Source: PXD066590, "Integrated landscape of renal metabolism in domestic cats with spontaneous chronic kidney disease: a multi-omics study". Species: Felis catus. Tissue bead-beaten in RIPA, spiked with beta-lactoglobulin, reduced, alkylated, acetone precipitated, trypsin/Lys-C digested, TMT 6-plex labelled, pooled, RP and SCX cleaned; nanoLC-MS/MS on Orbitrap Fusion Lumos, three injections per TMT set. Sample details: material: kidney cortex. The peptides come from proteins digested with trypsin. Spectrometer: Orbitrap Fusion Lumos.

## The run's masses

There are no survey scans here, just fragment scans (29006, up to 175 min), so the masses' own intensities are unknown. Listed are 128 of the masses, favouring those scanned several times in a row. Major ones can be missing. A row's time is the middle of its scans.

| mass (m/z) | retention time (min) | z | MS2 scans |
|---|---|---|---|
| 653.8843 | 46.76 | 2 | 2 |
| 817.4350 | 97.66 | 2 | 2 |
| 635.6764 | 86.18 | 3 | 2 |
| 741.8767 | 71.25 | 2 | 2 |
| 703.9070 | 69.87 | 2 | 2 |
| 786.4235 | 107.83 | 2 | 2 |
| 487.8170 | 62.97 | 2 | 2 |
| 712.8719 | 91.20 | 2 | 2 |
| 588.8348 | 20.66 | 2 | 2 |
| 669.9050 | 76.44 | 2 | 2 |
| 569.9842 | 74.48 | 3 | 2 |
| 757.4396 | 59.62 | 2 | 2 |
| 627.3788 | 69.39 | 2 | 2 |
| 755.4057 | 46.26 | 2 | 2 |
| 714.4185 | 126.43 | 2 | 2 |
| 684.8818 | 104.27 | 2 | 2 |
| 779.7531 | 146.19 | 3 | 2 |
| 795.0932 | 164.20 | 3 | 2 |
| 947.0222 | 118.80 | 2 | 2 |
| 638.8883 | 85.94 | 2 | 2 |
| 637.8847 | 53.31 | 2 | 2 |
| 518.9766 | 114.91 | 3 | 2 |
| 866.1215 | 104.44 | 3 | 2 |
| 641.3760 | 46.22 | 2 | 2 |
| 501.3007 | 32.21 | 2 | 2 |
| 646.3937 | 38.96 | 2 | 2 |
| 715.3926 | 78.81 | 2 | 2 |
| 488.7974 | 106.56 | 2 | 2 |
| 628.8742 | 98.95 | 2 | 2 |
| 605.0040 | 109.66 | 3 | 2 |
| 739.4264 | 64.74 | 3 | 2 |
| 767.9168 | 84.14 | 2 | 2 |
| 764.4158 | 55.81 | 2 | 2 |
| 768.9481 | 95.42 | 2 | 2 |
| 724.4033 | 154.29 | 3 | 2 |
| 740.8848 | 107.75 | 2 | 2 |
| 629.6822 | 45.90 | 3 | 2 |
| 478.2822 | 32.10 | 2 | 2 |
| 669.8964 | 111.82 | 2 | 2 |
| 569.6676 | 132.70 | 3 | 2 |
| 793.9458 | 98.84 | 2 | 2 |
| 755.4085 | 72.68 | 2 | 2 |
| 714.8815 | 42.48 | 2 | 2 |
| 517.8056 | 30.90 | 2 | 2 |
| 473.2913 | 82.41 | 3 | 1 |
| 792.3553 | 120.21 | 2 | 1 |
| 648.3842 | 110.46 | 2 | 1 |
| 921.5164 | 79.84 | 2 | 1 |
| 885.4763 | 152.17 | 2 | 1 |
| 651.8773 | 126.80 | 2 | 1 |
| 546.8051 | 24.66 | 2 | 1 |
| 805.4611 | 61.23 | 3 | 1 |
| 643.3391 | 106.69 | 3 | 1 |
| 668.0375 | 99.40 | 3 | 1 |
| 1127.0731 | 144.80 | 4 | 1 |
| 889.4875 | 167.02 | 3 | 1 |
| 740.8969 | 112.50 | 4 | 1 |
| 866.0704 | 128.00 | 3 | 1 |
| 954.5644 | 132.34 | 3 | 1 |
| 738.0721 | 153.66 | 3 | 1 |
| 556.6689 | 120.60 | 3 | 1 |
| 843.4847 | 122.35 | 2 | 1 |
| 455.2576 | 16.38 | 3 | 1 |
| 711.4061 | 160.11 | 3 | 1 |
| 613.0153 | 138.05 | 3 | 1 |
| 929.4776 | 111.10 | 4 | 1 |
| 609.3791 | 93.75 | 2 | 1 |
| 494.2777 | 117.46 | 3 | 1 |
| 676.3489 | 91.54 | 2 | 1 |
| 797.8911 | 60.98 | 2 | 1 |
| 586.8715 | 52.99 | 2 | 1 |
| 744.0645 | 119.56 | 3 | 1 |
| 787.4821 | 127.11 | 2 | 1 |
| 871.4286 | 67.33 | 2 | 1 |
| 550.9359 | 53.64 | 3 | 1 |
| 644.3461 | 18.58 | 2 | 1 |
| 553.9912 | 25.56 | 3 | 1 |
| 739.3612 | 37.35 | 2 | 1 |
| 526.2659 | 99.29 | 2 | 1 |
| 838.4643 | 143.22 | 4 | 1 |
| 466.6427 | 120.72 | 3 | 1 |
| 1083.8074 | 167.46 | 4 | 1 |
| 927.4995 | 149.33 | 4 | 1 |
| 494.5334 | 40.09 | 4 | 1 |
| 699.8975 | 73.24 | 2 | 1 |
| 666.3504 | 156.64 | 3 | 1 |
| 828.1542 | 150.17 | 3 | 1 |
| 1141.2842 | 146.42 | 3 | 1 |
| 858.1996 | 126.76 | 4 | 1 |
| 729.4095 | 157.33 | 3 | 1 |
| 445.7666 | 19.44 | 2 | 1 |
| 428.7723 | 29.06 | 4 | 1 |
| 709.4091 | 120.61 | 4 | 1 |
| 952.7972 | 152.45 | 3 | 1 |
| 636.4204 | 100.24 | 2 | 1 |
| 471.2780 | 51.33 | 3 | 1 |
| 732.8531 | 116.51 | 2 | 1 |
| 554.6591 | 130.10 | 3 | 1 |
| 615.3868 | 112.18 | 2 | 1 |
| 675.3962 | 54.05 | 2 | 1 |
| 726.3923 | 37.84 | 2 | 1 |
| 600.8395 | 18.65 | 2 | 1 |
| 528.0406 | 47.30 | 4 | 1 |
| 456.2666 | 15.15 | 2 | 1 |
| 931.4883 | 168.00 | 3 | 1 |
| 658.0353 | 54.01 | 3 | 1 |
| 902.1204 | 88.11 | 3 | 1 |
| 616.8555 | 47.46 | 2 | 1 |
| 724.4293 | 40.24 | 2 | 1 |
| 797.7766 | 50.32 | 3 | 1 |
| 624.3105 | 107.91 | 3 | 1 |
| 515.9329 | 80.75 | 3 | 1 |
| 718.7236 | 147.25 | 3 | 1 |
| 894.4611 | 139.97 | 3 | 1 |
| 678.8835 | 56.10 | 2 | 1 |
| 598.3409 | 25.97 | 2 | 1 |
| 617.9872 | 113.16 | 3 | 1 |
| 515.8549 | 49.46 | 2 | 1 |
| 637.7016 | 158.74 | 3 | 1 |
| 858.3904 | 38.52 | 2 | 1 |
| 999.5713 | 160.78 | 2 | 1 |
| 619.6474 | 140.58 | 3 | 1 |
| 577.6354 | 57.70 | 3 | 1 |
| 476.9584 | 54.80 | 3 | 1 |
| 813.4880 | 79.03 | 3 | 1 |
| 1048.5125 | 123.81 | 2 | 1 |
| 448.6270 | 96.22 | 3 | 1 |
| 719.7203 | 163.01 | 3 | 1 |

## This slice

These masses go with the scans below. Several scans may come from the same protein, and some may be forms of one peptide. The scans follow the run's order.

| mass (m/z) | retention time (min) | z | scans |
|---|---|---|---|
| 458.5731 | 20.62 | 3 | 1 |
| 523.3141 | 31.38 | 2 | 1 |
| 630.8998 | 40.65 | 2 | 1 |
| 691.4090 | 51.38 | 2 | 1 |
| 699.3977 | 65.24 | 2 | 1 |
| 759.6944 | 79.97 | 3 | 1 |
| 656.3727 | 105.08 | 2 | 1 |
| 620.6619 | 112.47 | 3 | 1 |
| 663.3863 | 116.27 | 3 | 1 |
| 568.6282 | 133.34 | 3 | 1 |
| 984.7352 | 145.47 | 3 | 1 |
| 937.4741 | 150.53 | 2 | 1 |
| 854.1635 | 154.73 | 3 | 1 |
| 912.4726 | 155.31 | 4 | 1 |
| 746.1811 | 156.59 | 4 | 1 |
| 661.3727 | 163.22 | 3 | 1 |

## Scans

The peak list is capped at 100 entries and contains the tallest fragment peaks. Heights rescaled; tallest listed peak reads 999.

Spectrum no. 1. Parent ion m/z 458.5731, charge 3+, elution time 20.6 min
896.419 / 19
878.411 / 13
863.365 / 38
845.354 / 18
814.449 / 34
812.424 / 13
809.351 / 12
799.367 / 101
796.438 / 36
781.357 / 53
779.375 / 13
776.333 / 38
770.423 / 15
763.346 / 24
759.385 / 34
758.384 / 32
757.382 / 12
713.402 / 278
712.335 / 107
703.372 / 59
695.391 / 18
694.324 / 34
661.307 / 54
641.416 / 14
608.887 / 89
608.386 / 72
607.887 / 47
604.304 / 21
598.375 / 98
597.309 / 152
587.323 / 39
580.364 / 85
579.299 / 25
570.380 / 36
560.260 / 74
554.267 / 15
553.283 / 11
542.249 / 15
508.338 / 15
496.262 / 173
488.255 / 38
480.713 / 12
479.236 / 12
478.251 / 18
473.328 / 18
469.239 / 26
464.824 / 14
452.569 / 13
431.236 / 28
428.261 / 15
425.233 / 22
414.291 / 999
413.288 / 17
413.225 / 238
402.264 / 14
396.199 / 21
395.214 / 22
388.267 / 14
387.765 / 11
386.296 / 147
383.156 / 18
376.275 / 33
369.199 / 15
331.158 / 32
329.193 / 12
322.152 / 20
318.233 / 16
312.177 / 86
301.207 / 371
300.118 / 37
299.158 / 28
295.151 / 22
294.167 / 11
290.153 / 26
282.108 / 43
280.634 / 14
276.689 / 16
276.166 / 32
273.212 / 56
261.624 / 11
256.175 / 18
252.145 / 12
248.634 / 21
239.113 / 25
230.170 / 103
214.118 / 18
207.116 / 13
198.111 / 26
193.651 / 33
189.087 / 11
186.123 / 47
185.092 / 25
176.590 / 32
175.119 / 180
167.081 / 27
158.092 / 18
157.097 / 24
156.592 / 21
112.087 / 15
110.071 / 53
Putative peptide: [TMT6plex]-AIPSDTM[Oxidation]THR
Confidence in the match: secure, 99%
Protein: Inter-alpha-trypsin inhibitor heavy chain 4 (ITIH4, A0ABI7XZM6)
Peak assignments:
- 110.071: imm(H)
- 112.087: imm(R-NH3)
- 156.592: y2²⁺
- 157.097: PS-CO internal
- 158.092: y1-NH3
- 167.081: PS-H2O internal
- 175.119: y1
- 185.092: PS internal
- 198.111: y3-H2O²⁺
- 207.116: y3²⁺
- 230.170: whole tag
- 239.113: TH internal
- 248.634: y4-CH4SO²⁺
- 273.212: a1
- 280.634: y4²⁺
- 282.108: PSD-H2O internal
- 294.167: y2-H2O
- 295.151: y2-NH3
- 299.158: y5-CH4SO²⁺
- 300.118: PSD internal
- 301.207: b1
- 312.177: y2
- 322.152: y5-H2O²⁺
- 331.158: y5²⁺
- 386.296: a2
- 395.214: y3-H2O
- 396.199: y3-NH3
- 413.225: y3
- 414.291: b2
- 452.569: p-H2O³⁺
- 480.713: y8²⁺
- 496.262: y4-CH4SO
- 542.249: y4-H2O
- 560.260: y4
- 570.380: a4
- 580.364: b4-H2O
- 597.309: y5-CH4SO
- 598.375: b4
- 661.307: y5
- 695.391: b5-H2O
- 712.335: y6-CH4SO
- 713.402: b5
- 776.333: y6
- 796.438: b6-H2O
- 799.367: y7-CH4SO
- 814.449: b6
- 845.354: y7-H2O
- 863.365: y7
- 896.419: y8-CH4SO

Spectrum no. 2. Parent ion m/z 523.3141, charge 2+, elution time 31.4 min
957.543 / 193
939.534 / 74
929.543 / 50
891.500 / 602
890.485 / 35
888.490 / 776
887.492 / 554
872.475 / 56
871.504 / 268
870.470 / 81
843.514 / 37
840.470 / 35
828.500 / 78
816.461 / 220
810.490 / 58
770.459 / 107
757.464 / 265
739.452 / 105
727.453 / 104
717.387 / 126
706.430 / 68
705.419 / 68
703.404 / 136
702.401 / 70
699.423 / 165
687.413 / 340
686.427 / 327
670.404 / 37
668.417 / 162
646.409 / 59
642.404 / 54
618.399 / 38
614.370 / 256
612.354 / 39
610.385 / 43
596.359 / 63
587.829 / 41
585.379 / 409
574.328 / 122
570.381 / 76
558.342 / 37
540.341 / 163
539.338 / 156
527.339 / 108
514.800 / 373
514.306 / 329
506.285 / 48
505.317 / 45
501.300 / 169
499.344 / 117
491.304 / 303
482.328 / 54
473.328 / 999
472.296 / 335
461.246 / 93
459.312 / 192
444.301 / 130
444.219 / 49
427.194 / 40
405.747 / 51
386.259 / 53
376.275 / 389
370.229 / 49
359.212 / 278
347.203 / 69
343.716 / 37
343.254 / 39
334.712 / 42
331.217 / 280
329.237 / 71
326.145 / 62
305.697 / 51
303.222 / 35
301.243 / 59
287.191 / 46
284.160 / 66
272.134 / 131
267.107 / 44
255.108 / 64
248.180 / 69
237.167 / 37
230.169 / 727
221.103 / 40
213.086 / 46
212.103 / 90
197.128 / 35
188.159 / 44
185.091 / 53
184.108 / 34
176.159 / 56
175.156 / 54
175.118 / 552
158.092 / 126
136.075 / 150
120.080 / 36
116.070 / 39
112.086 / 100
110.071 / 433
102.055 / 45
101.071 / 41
Putative peptide: [TMT6plex]-EILTANR
Confidence in the match: secure, 98%
Protein: EGF-like domain-containing protein (LRP2, A0ABI8A380)
Peak assignments:
- 102.055: imm(E)
- 112.086: imm(R-NH3)
- 158.092: y1-NH3
- 175.118: y1
- 230.169: whole tag
- 272.134: y2-NH3
- 331.217: a1
- 359.212: b1
- 444.219: y4-NH3
- 444.301: a2
- 461.246: y4
- 472.296: b2
- 514.306: p-H2O²⁺
- 514.800: p-NH3²⁺
- 574.328: y5
- 585.379: b3
- 668.417: b4-H2O
- 686.427: b4
- 687.413: y6
- 739.452: b5-H2O
- 757.464: b5
- 843.514: a6
- 871.504: b6

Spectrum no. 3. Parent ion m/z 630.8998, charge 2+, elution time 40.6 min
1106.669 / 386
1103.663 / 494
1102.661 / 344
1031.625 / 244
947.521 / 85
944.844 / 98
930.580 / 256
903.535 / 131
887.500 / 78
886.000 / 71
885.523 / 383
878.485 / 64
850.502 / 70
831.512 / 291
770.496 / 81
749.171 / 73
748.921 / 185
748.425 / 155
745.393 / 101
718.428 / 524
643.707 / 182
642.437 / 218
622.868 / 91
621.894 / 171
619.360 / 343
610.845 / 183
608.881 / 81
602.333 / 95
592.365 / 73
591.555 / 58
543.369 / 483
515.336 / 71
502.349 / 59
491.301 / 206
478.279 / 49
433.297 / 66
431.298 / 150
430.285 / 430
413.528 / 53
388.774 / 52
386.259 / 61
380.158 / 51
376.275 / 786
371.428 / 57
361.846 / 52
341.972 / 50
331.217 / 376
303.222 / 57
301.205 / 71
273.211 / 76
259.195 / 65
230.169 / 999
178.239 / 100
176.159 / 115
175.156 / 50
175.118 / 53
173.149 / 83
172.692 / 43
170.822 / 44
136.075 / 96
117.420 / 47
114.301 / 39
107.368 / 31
Putative peptide: [TMT6plex]-TVIVQDK[TMT6plex]
Confidence in the match: secure, 99%
Protein: EGF-like domain-containing protein (LRP2, A0ABI8A380)
Peak assignments:
- 230.169: whole tag
- 303.222: a1
- 331.217: b1
- 376.275: y1
- 430.285: b2
- 491.301: y2
- 543.369: b3
- 602.333: y3-NH3
- 619.360: y3
- 621.894: p-H2O²⁺
- 642.437: b4
- 718.428: y4
- 770.496: b5
- 831.512: y5
- 885.523: b6
- 930.580: y6

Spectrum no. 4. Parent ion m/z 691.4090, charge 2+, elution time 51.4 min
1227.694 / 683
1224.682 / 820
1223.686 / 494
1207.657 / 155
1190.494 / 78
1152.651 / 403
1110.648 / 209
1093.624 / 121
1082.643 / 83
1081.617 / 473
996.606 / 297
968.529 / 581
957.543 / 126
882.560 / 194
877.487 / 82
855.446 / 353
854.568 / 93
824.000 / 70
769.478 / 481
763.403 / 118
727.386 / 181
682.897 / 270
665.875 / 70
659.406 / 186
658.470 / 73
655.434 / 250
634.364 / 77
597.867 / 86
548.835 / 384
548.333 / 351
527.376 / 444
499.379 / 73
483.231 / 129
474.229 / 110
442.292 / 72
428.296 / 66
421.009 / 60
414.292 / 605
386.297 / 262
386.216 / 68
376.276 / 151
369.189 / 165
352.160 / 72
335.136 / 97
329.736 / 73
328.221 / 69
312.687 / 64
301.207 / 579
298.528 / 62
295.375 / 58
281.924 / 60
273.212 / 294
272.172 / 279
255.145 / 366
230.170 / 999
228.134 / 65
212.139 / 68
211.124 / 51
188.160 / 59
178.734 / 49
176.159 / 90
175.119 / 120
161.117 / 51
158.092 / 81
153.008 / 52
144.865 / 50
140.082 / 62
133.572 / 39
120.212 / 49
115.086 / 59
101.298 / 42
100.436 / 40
Putative peptide: [TMT6plex]-AIIQNLNNPR
Confidence in the match: secure, 99%
Protein: EGF-like domain-containing protein (LRP2, A0ABI8A380)
Peak assignments:
- 158.092: y1-NH3
- 175.119: y1
- 228.134: NL internal
- 230.170: whole tag
- 255.145: y2-NH3
- 272.172: y2
- 273.212: a1
- 301.207: b1
- 369.189: y3-NH3
- 386.216: y3
- 386.297: a2
- 414.292: b2
- 483.231: y4-NH3
- 499.379: a3
- 527.376: b3
- 655.434: b4
- 682.897: p-NH3²⁺
- 727.386: y6
- 769.478: b5
- 854.568: a6
- 855.446: y7
- 882.560: b6
- 968.529: y8
- 996.606: b7
- 1081.617: y9
- 1093.624: b8-NH3
- 1110.648: b8

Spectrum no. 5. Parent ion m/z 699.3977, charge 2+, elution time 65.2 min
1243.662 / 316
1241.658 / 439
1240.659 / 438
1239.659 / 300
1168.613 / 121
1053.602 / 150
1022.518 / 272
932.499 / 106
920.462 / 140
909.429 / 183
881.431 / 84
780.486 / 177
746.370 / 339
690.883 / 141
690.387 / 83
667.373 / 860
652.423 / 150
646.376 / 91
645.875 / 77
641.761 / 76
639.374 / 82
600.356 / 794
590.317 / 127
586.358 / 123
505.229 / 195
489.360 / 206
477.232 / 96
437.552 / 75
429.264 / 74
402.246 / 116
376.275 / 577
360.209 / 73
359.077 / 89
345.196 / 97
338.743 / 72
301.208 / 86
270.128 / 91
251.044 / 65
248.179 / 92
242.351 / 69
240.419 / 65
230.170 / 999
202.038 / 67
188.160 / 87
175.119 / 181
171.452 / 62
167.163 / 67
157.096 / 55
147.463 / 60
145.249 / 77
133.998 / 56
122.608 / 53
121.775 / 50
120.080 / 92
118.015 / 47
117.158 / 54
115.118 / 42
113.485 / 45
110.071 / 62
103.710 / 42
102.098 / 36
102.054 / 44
Putative peptide: [TMT6plex]-DC[Carbamidomethyl]IQYIK[TMT6plex]
Confidence in the match: secure, 99%
Protein: Structural maintenance of chromosomes protein (SMC1A, A0ABI7W7H7)
Peak assignments:
- 230.170: whole tag
- 345.196: b1
- 376.275: y1
- 477.232: a2
- 489.360: y2
- 505.229: b2
- 590.317: a3
- 652.423: y3
- 690.387: p-H2O²⁺
- 690.883: p-NH3²⁺
- 746.370: b4
- 780.486: y4
- 909.429: b5
- 1022.518: b6
- 1053.602: y6

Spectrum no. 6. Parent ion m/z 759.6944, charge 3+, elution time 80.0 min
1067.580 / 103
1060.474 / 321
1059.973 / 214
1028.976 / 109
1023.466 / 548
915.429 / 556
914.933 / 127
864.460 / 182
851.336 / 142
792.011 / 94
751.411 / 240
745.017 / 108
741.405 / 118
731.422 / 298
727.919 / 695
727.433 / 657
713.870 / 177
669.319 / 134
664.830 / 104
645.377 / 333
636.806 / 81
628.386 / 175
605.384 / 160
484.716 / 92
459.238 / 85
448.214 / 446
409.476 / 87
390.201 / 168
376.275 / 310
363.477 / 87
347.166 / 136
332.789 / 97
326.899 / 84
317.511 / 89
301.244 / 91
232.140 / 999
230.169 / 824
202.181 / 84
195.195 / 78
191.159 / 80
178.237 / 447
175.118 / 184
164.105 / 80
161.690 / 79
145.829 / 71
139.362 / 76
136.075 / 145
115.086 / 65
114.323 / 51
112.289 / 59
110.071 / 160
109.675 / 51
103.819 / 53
Putative peptide: [TMT6plex]-C[Carbamidomethyl]WC[Carbamidomethyl]DK[TMT6plex]EYTLDTN[Deamidated]GR
Confidence in the match: secure, 99%
Protein: EGF-like domain-containing protein (LRP2, A0ABI8A380)
Peak assignments:
- 136.075: imm(Y)
- 175.118: y1
- 230.169: whole tag
- 232.140: y2
- 347.166: y3
- 390.201: b1
- 448.214: y4
- 669.319: b6²⁺
- 713.870: y10²⁺
- 751.411: K[TMT6plex]EYT internal
- 851.336: b4
- 915.429: b10²⁺
- 1023.466: b12²⁺

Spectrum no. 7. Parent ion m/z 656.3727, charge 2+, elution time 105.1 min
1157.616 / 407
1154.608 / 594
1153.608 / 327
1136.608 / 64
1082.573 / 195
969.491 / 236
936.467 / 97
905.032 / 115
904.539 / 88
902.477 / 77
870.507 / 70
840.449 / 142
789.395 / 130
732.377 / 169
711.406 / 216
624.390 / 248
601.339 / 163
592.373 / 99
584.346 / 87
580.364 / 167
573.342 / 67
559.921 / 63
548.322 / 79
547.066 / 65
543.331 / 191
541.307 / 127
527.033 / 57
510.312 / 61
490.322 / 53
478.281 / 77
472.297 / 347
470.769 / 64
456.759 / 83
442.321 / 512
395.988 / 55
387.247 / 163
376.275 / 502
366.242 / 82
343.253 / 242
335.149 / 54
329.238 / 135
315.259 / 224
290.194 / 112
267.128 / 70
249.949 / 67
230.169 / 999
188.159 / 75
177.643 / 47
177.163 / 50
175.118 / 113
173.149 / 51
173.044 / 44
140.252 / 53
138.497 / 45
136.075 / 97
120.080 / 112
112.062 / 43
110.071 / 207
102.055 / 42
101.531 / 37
Putative peptide: [TMT6plex]-LEEMGFK[TMT6plex]
Confidence in the match: secure, 99%
Protein: Septin 11 (SEPTIN11, A0ABI8A0Q8)
Peak assignments:
- 102.055: imm(E)
- 120.080: imm(F)
- 230.169: whole tag
- 315.259: a1
- 343.253: b1
- 376.275: y1
- 472.297: b2
- 573.342: a3
- 580.364: y3
- 601.339: b3
- 711.406: y4
- 732.377: b4
- 789.395: b5
- 840.449: y5
- 936.467: b6
- 969.491: y6

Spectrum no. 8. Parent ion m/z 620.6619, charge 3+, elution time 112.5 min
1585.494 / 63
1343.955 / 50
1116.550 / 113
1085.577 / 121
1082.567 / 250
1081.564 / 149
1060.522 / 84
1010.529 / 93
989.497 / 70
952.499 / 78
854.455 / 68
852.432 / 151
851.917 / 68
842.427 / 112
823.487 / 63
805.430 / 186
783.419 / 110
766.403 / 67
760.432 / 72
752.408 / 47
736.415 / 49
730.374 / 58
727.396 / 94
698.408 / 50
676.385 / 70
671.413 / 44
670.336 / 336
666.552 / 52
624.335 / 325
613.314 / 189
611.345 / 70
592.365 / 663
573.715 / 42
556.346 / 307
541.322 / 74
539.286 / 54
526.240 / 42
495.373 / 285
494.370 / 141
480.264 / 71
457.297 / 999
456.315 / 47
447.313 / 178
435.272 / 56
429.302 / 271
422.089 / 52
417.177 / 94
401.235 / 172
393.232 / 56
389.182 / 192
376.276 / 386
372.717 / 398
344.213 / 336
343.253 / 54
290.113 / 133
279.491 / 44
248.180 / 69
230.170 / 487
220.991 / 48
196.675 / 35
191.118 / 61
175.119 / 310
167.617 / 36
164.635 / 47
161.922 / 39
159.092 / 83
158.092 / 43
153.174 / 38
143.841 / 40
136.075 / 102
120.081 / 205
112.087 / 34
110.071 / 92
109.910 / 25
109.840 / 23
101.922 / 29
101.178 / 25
Putative peptide: [TMT6plex]-GNPDGIAFDWINRR
Confidence in the match: secure, 99%
Protein: EGF-like domain-containing protein (LRP2, A0ABI8A380)
Peak assignments:
- 112.087: imm(R-NH3)
- 120.081: imm(F)
- 158.092: y1-NH3
- 159.092: imm(W)
- 175.119: y1
- 230.170: whole tag
- 372.717: y5²⁺
- 401.235: b2
- 539.286: y8²⁺
- 541.322: y4-NH3
- 613.314: b4
- 624.335: y10²⁺
- 670.336: b5
- 727.396: y5-NH3
- 730.374: y12²⁺
- 783.419: b6
- 842.427: y6-NH3
- 854.455: b7
- 989.497: y7-NH3
- 1060.522: y8-NH3
- 1116.550: b9

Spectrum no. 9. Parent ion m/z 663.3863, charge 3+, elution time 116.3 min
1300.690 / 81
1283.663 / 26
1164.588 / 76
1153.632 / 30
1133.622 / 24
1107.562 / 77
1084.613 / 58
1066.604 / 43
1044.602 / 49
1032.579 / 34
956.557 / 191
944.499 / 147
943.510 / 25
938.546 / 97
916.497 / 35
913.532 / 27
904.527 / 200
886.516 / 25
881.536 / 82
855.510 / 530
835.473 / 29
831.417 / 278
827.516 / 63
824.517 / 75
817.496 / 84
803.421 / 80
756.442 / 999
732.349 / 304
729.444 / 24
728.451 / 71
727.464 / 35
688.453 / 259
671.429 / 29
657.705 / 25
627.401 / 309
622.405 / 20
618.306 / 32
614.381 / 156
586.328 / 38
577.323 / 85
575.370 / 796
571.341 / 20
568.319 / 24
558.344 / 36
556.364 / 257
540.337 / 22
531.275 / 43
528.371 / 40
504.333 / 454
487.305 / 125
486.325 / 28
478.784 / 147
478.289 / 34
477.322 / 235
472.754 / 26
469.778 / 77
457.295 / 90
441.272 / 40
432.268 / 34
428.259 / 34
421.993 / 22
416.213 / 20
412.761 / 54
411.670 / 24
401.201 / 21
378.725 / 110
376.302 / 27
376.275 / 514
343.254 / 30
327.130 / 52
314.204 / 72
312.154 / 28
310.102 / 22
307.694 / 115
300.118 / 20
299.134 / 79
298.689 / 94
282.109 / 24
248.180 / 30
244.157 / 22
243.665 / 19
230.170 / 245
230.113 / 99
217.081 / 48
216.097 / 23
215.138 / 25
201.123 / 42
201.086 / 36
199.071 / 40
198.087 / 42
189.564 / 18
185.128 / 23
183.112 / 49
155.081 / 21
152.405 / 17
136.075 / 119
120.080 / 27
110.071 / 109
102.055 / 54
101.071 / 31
Putative peptide: [TMT6plex]-LNVAEVTQSEIAQK[TMT6plex]
Confidence in the match: secure, 99%
Protein: Parvin alpha (PARVA, A0ABI7XCZ2)
Peak assignments:
- 101.071: imm(Q)
- 102.055: imm(E)
- 183.112: VT-H2O internal
- 185.128: IA internal
- 198.087: QS-H2O internal
- 199.071: SE-H2O internal
- 201.086: AE internal
- 201.123: VT internal
- 216.097: QS internal
- 217.081: SE internal
- 230.113: TQ internal
- 230.170: whole tag
- 244.157: y2-NH3²⁺
- 343.254: b1
- 376.275: y1
- 401.201: AEVT internal
- 416.213: VTQS internal
- 457.295: b2
- 486.325: y2-H2O
- 487.305: y2-NH3
- 504.333: y2
- 528.371: a3
- 556.364: b3
- 558.344: y3-NH3
- 575.370: y3
- 627.401: b4
- 657.705: p-NH3³⁺
- 671.429: y4-NH3
- 688.453: y4
- 728.451: a5
- 756.442: b5
- 817.496: y5
- 827.516: a6
- 855.510: b6
- 886.516: y6-H2O
- 904.527: y6
- 938.546: b7-H2O
- 956.557: b7
- 1032.579: y7
- 1066.604: b8-H2O
- 1084.613: b8
- 1133.622: y8
- 1153.632: b9-H2O
- 1283.663: b10-NH3
- 1300.690: b10

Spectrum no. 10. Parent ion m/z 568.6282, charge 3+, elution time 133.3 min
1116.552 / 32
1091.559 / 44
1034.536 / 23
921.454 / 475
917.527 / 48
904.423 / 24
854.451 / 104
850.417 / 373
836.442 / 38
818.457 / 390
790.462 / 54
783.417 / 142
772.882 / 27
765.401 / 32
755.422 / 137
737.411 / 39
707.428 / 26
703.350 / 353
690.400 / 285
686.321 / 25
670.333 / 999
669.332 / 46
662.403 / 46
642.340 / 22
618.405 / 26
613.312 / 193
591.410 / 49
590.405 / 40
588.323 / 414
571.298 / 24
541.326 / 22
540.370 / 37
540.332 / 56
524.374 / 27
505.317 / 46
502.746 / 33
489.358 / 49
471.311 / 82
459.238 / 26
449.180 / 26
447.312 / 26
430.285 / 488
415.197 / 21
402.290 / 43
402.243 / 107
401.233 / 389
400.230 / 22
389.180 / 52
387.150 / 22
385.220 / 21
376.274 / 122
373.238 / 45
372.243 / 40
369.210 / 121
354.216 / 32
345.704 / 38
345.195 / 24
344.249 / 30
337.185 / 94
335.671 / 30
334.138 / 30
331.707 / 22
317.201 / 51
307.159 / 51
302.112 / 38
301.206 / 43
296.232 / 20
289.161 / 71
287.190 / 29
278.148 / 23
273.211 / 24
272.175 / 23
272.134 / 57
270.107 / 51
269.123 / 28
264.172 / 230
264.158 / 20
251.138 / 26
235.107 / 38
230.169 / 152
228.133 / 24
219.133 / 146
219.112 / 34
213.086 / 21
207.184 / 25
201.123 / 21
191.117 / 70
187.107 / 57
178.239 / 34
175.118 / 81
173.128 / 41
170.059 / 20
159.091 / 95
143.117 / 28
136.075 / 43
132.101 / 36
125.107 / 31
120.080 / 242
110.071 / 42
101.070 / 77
Compared with scan 8, the neutral mass is about 156.10 Da lighter. Shared peaks include that scan's b2, b4, b5, b6, b7, b9 and y1.
Putative peptide: [TMT6plex]-GNPDGIAFDWINR
Confidence in the match: secure, 99%
Protein: EGF-like domain-containing protein (LRP2, A0ABI8A380)
Peak assignments:
- 120.080: imm(F)
- 159.091: imm(W)
- 175.118: y1
- 191.117: AF-CO internal
- 213.086: PD internal
- 219.112: AF internal
- 228.133: IN internal
- 230.169: whole tag
- 270.107: PDG internal
- 272.134: y2-NH3
- 287.190: b1
- 289.161: y2
- 302.112: DW internal
- 334.138: AFD internal
- 373.238: a2
- 385.220: y3-NH3
- 401.233: b2
- 402.243: y3
- 415.197: DWI internal
- 449.180: FDW internal
- 571.298: y4-NH3
- 588.323: y4
- 613.312: b4
- 642.340: a5
- 670.333: b5
- 686.321: y5-NH3
- 703.350: y5
- 755.422: a6
- 765.401: b6-H2O
- 783.417: b6
- 836.442: b7-H2O
- 850.417: y6
- 854.451: b7
- 904.423: y7-NH3
- 921.454: y7
- 1034.536: y8
- 1091.559: y9
- 1116.552: b9

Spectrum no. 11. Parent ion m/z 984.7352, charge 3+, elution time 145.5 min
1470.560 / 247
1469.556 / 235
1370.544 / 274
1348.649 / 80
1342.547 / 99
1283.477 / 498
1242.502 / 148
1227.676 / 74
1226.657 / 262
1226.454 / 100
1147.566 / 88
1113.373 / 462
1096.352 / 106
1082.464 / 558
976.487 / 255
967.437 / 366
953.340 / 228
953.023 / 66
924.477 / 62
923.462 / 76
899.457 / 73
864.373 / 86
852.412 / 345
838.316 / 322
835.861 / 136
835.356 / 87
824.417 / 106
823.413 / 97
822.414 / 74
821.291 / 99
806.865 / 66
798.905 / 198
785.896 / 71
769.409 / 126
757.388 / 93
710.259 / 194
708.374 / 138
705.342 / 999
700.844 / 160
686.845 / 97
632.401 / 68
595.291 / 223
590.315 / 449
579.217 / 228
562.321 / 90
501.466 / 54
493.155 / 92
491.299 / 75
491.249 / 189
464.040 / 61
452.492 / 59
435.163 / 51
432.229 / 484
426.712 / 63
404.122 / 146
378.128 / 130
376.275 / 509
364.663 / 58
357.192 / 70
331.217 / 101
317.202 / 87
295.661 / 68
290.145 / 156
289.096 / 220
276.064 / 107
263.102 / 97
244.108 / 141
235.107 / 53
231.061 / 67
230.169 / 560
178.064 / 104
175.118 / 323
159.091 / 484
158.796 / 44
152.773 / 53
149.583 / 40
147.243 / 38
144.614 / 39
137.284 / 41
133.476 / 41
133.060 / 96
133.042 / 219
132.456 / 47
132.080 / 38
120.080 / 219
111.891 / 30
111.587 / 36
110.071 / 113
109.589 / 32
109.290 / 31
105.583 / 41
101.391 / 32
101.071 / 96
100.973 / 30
Putative peptide: [TMT6plex]-TC[Carbamidomethyl]VDFDDC[Carbamidomethyl]QIWGIC[Carbamidomethyl]DQMC[Carbamidomethyl]EDR
Confidence in the match: secure, 99%
Protein: EGF-like domain-containing protein (LRP2, A0ABI8A380)
Peak assignments:
- 101.071: imm(Q)
- 120.080: imm(F)
- 133.042: imm(C(cam))
- 159.091: imm(W)
- 175.118: y1
- 230.169: whole tag
- 231.061: DD internal
- 235.107: DF-CO internal
- 244.108: WG internal
- 263.102: DF internal
- 276.064: DC[Carbamidomethyl] internal
- 289.096: C[Carbamidomethyl]Q internal
- 290.145: y2
- 331.217: b1
- 357.192: IWG internal
- 378.128: DFD internal
- 404.122: DC[Carbamidomethyl]Q internal
- 491.249: b2
- 493.155: DFDD internal
- 562.321: a3
- 579.217: y4
- 590.315: b3
- 705.342: b4
- 710.259: y5
- 821.291: y6-NH3
- 824.417: a5
- 838.316: y6
- 852.412: b5
- 953.340: y7
- 967.437: b6
- 1082.464: b7
- 1096.352: y8-NH3
- 1113.373: y8
- 1226.454: y9
- 1242.502: b8
- 1283.477: y10
- 1370.544: b9
- 1469.556: y11
- 1470.560: y11 M+1

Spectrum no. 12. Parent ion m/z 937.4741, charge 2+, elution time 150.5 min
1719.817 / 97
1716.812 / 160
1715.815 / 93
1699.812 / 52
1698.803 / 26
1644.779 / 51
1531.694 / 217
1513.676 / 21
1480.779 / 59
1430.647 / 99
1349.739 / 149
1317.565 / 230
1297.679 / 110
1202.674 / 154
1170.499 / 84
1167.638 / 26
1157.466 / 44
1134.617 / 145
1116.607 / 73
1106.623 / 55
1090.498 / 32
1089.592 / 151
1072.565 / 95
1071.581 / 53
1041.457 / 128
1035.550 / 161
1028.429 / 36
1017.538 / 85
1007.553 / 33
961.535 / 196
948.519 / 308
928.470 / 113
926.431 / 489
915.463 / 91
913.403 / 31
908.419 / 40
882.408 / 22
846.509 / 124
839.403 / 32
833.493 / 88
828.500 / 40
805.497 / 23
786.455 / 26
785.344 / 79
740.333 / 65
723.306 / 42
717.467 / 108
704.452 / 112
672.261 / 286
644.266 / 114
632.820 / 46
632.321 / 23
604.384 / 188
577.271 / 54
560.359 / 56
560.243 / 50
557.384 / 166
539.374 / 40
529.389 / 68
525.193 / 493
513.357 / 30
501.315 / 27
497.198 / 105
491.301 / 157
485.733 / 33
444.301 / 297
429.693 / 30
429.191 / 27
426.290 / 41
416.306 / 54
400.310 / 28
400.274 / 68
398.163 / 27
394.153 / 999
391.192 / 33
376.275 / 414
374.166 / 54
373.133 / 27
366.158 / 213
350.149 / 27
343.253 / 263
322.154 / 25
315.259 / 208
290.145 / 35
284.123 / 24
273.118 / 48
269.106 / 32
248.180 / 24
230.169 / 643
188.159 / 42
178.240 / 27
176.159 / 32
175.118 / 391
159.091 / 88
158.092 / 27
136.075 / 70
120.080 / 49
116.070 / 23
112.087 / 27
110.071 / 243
Putative peptide: [TMT6plex]-LTIFEDSVYWTDR
Confidence in the match: probable, 90%
Protein: EGF-like domain-containing protein (LRP2, A0ABI8A380)
Peak assignments:
- 112.087: imm(R-NH3)
- 120.080: imm(F)
- 136.075: imm(Y)
- 158.092: y1-NH3
- 159.091: imm(W)
- 175.118: y1
- 230.169: whole tag
- 273.118: y2-NH3
- 290.145: y2
- 315.259: a1
- 322.154: YW-CO internal
- 343.253: b1
- 350.149: YW internal
- 374.166: y3-NH3
- 391.192: y3
- 416.306: a2
- 426.290: b2-H2O
- 444.301: b2
- 529.389: a3
- 539.374: b3-H2O
- 557.384: b3
- 560.243: y4-NH3
- 577.271: y4
- 704.452: b4
- 723.306: y5-NH3
- 740.333: y5
- 805.497: a5
- 833.493: b5
- 839.403: y6
- 908.419: y7-H2O
- 926.431: y7
- 928.470: p-H2O²⁺
- 948.519: b6
- 1007.553: a7
- 1017.538: b7-H2O
- 1035.550: b7
- 1041.457: y8
- 1106.623: a8
- 1116.607: b8-H2O
- 1134.617: b8
- 1170.499: y9
- 1297.679: b9
- 1317.565: y10
- 1430.647: y11
- 1513.676: y12-H2O
- 1531.694: y12

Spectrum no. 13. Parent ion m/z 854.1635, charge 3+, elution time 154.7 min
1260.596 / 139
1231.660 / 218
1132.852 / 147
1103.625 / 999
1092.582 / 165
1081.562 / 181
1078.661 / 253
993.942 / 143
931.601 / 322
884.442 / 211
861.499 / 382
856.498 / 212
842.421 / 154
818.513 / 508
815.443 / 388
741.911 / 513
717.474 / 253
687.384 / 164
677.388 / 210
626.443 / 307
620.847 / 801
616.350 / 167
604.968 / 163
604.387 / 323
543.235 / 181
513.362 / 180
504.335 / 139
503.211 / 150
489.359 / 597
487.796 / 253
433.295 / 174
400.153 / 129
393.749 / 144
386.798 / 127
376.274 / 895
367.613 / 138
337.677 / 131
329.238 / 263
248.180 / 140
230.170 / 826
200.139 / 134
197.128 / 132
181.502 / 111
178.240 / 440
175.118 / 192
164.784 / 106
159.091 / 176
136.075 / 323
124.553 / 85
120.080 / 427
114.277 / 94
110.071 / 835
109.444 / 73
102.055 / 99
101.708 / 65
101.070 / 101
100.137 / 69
Putative peptide: [TMT6plex]-VLFTGNLEHLEFITLDIK[TMT6plex]
Confidence in the match: secure, 99%
Protein: EGF-like domain-containing protein (LRP2, A0ABI8A380)
Peak assignments:
- 102.055: imm(E)
- 110.071: imm(H)
- 120.080: imm(F)
- 230.170: whole tag
- 329.238: b1
- 376.274: y1
- 489.359: y2
- 604.387: y3
- 620.847: b9²⁺
- 677.388: b10²⁺
- 717.474: y4
- 741.911: b11²⁺
- 815.443: b12²⁺
- 818.513: y5
- 861.499: b6
- 931.601: y6
- 1078.661: y7
- 1103.625: b8

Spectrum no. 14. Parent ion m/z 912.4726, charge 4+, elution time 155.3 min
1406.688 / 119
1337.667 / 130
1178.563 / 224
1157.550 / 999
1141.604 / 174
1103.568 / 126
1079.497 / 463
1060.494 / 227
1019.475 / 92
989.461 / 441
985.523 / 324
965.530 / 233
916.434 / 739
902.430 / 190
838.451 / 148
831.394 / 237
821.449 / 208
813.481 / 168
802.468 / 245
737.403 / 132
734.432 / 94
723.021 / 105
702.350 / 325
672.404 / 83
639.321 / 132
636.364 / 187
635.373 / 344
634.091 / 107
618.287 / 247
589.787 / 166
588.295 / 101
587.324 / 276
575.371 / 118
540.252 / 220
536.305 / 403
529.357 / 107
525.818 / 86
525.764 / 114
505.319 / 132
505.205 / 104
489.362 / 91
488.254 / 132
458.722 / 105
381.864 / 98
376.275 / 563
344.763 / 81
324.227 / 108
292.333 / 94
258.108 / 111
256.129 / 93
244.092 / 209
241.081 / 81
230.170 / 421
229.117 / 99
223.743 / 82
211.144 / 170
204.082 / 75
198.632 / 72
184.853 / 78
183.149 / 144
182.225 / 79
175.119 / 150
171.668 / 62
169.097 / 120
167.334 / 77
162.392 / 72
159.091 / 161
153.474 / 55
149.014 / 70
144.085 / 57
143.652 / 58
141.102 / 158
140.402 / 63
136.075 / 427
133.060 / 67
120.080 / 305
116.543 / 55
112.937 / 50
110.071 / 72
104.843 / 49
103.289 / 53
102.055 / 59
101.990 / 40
Putative peptide: DQFNLISFSGDATQWK[TMT6plex]PLLVPASAEDVNQAR
Confidence in the match: probable, 90%
Protein: Inter-alpha-trypsin inhibitor heavy chain 4 (ITIH4, A0ABI7XZM6)
Peak assignments:
- 102.055: imm(E)
- 120.080: imm(F)
- 159.091: imm(W)
- 175.119: y1
- 230.170: whole tag
- 244.092: b2
- 256.129: PAS internal
- 324.227: PLL internal
- 488.254: y4
- 505.205: b4
- 587.324: y5
- 618.287: b5
- 672.404: QWK[TMT6plex] internal
- 702.350: y6
- 831.394: y7
- 902.430: y8
- 989.461: y9
- 1060.494: y10
- 1157.550: y11

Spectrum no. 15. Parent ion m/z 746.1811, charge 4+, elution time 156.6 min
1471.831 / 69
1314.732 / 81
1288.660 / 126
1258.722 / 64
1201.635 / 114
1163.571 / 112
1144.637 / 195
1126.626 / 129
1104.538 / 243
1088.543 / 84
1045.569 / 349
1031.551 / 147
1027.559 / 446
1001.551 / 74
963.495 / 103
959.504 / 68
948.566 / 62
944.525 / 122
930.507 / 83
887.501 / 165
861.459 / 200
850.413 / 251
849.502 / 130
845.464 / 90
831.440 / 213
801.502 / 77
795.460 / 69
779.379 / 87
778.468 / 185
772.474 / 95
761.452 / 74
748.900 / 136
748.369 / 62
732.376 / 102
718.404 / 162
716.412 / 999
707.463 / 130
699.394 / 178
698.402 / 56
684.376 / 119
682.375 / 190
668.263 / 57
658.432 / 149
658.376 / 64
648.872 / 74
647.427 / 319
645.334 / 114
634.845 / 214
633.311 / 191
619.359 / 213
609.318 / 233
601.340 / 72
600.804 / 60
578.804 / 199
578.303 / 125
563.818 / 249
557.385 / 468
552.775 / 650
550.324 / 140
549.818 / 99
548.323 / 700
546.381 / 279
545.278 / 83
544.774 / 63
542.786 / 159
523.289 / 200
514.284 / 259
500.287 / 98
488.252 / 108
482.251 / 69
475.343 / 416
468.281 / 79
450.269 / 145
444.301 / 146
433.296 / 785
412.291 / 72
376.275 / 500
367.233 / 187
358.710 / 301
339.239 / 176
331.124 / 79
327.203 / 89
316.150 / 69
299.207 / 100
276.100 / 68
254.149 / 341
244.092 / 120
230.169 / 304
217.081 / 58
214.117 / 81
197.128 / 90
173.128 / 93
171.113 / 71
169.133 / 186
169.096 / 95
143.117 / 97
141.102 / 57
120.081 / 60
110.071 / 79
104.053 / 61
Putative peptide: [TMT6plex]-TLITNDGTVLGVGIPVGITVDPAN[Deamidated]GK[TMT6plex] via the M+1 peak
Confidence in the match: probable, 90%
Protein: EGF-like domain-containing protein (LRP2, A0ABI8A380)
Peak assignments:
- 214.117: GVG internal
- 230.169: whole tag
- 244.092: AN[Deamidated]G internal
- 254.149: PVG internal
- 316.150: TVD internal
- 327.203: LGVG internal
- 331.124: TND internal
- 358.710: y5²⁺
- 367.233: VGIP internal
- 376.275: y1
- 433.296: y2
- 444.301: b2
- 468.281: PVGIT internal
- 548.323: y3
- 557.385: b3
- 563.818: y9-H2O²⁺
- 601.340: y10²⁺
- 619.359: y4
- 658.432: b4
- 699.394: y12²⁺
- 716.412: y5
- 772.474: b5
- 831.440: y6
- 887.501: b6
- 930.507: y7
- 944.525: b7
- 1027.559: b8-H2O
- 1031.551: y8
- 1045.569: b8
- 1126.626: b9-H2O
- 1144.637: b9
- 1314.732: b11

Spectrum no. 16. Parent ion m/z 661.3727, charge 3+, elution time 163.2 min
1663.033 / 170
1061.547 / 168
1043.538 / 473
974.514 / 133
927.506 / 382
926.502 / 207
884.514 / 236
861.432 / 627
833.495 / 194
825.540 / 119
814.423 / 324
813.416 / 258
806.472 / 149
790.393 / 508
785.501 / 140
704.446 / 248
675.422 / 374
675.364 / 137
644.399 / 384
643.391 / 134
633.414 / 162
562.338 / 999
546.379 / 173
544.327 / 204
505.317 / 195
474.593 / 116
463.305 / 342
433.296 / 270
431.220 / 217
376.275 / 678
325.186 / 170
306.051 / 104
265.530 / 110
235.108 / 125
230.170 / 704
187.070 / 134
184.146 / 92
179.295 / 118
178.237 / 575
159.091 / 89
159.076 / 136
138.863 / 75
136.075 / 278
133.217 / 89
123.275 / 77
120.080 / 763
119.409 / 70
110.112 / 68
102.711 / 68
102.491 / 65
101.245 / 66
Putative peptide: [TMT6plex]-SNLMDAISFVLGEK[TMT6plex]
Confidence in the match: secure, 99%
Protein: Structural maintenance of chromosomes protein (SMC1A, A0ABI7W7H7)
Peak assignments:
- 120.080: imm(F)
- 159.076: DA-CO internal
- 187.070: DA internal
- 230.170: whole tag
- 235.108: SF internal
- 376.275: y1
- 505.317: y2
- 544.327: b3
- 562.338: y3
- 675.364: b4
- 675.422: y4
- 790.393: b5
- 861.432: b6
- 974.514: b7
- 1043.538: b8-H2O
- 1061.547: b8

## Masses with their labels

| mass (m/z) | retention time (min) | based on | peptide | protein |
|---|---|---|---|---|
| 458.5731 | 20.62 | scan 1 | [TMT6plex]-AIPSDTM[Oxidation]THR | ITIH4 |
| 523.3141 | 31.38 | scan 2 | [TMT6plex]-EILTANR | LRP2 |
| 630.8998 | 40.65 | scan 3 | [TMT6plex]-TVIVQDK[TMT6plex] | LRP2 |
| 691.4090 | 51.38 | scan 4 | [TMT6plex]-AIIQNLNNPR | LRP2 |
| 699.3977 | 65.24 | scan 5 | [TMT6plex]-DC[Carbamidomethyl]IQYIK[TMT6plex] | SMC1A |
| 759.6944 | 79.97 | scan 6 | [TMT6plex]-C[Carbamidomethyl]WC[Carbamidomethyl]DK[TMT6plex]EYTLDTN[Deamidated]GR | LRP2 |
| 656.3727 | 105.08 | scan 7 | [TMT6plex]-LEEMGFK[TMT6plex] | SEPTIN11 |
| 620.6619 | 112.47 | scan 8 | [TMT6plex]-GNPDGIAFDWINRR | LRP2 |
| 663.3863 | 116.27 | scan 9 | [TMT6plex]-LNVAEVTQSEIAQK[TMT6plex] | PARVA |
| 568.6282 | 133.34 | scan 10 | [TMT6plex]-GNPDGIAFDWINR | LRP2 |
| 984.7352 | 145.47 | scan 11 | [TMT6plex]-TC[Carbamidomethyl]VDFDDC[Carbamidomethyl]QIWGIC[Carbamidomethyl]DQMC[Carbamidomethyl]EDR | LRP2 |
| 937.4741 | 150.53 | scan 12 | [TMT6plex]-LTIFEDSVYWTDR | LRP2 |
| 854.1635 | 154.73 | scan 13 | [TMT6plex]-VLFTGNLEHLEFITLDIK[TMT6plex] | LRP2 |
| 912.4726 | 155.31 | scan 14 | DQFNLISFSGDATQWK[TMT6plex]PLLVPASAEDVNQAR | ITIH4 |
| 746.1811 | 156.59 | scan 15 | [TMT6plex]-TLITNDGTVLGVGIPVGITVDPAN[Deamidated]GK[TMT6plex] via the M+1 peak | LRP2 |
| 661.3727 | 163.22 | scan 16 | [TMT6plex]-SNLMDAISFVLGEK[TMT6plex] | SMC1A |

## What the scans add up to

- Scans 1 and 14: 2 peptides of Inter-alpha-trypsin inhibitor heavy chain 4 (ITIH4, A0ABI7XZM6). These scans cover residues 362-392 and 752-761 of its 988 residues.
- Scans 2, 3, 4, 6, 8, 10, 11, 12, 13 and 15: 10 peptides of EGF-like domain-containing protein (LRP2, A0ABI8A380). These scans cover residues 345-365, 774-780, 818-827, 1416-1429, 1593-1599, 1651-1663, 1862-1887, 1915-1932 and 2467-2480 of its 4651 residues.
- Scans 5 and 16: 2 peptides of Structural maintenance of chromosomes protein (SMC1A, A0ABI7W7H7). These scans cover residues 67-80 and 583-589 of its 1261 residues.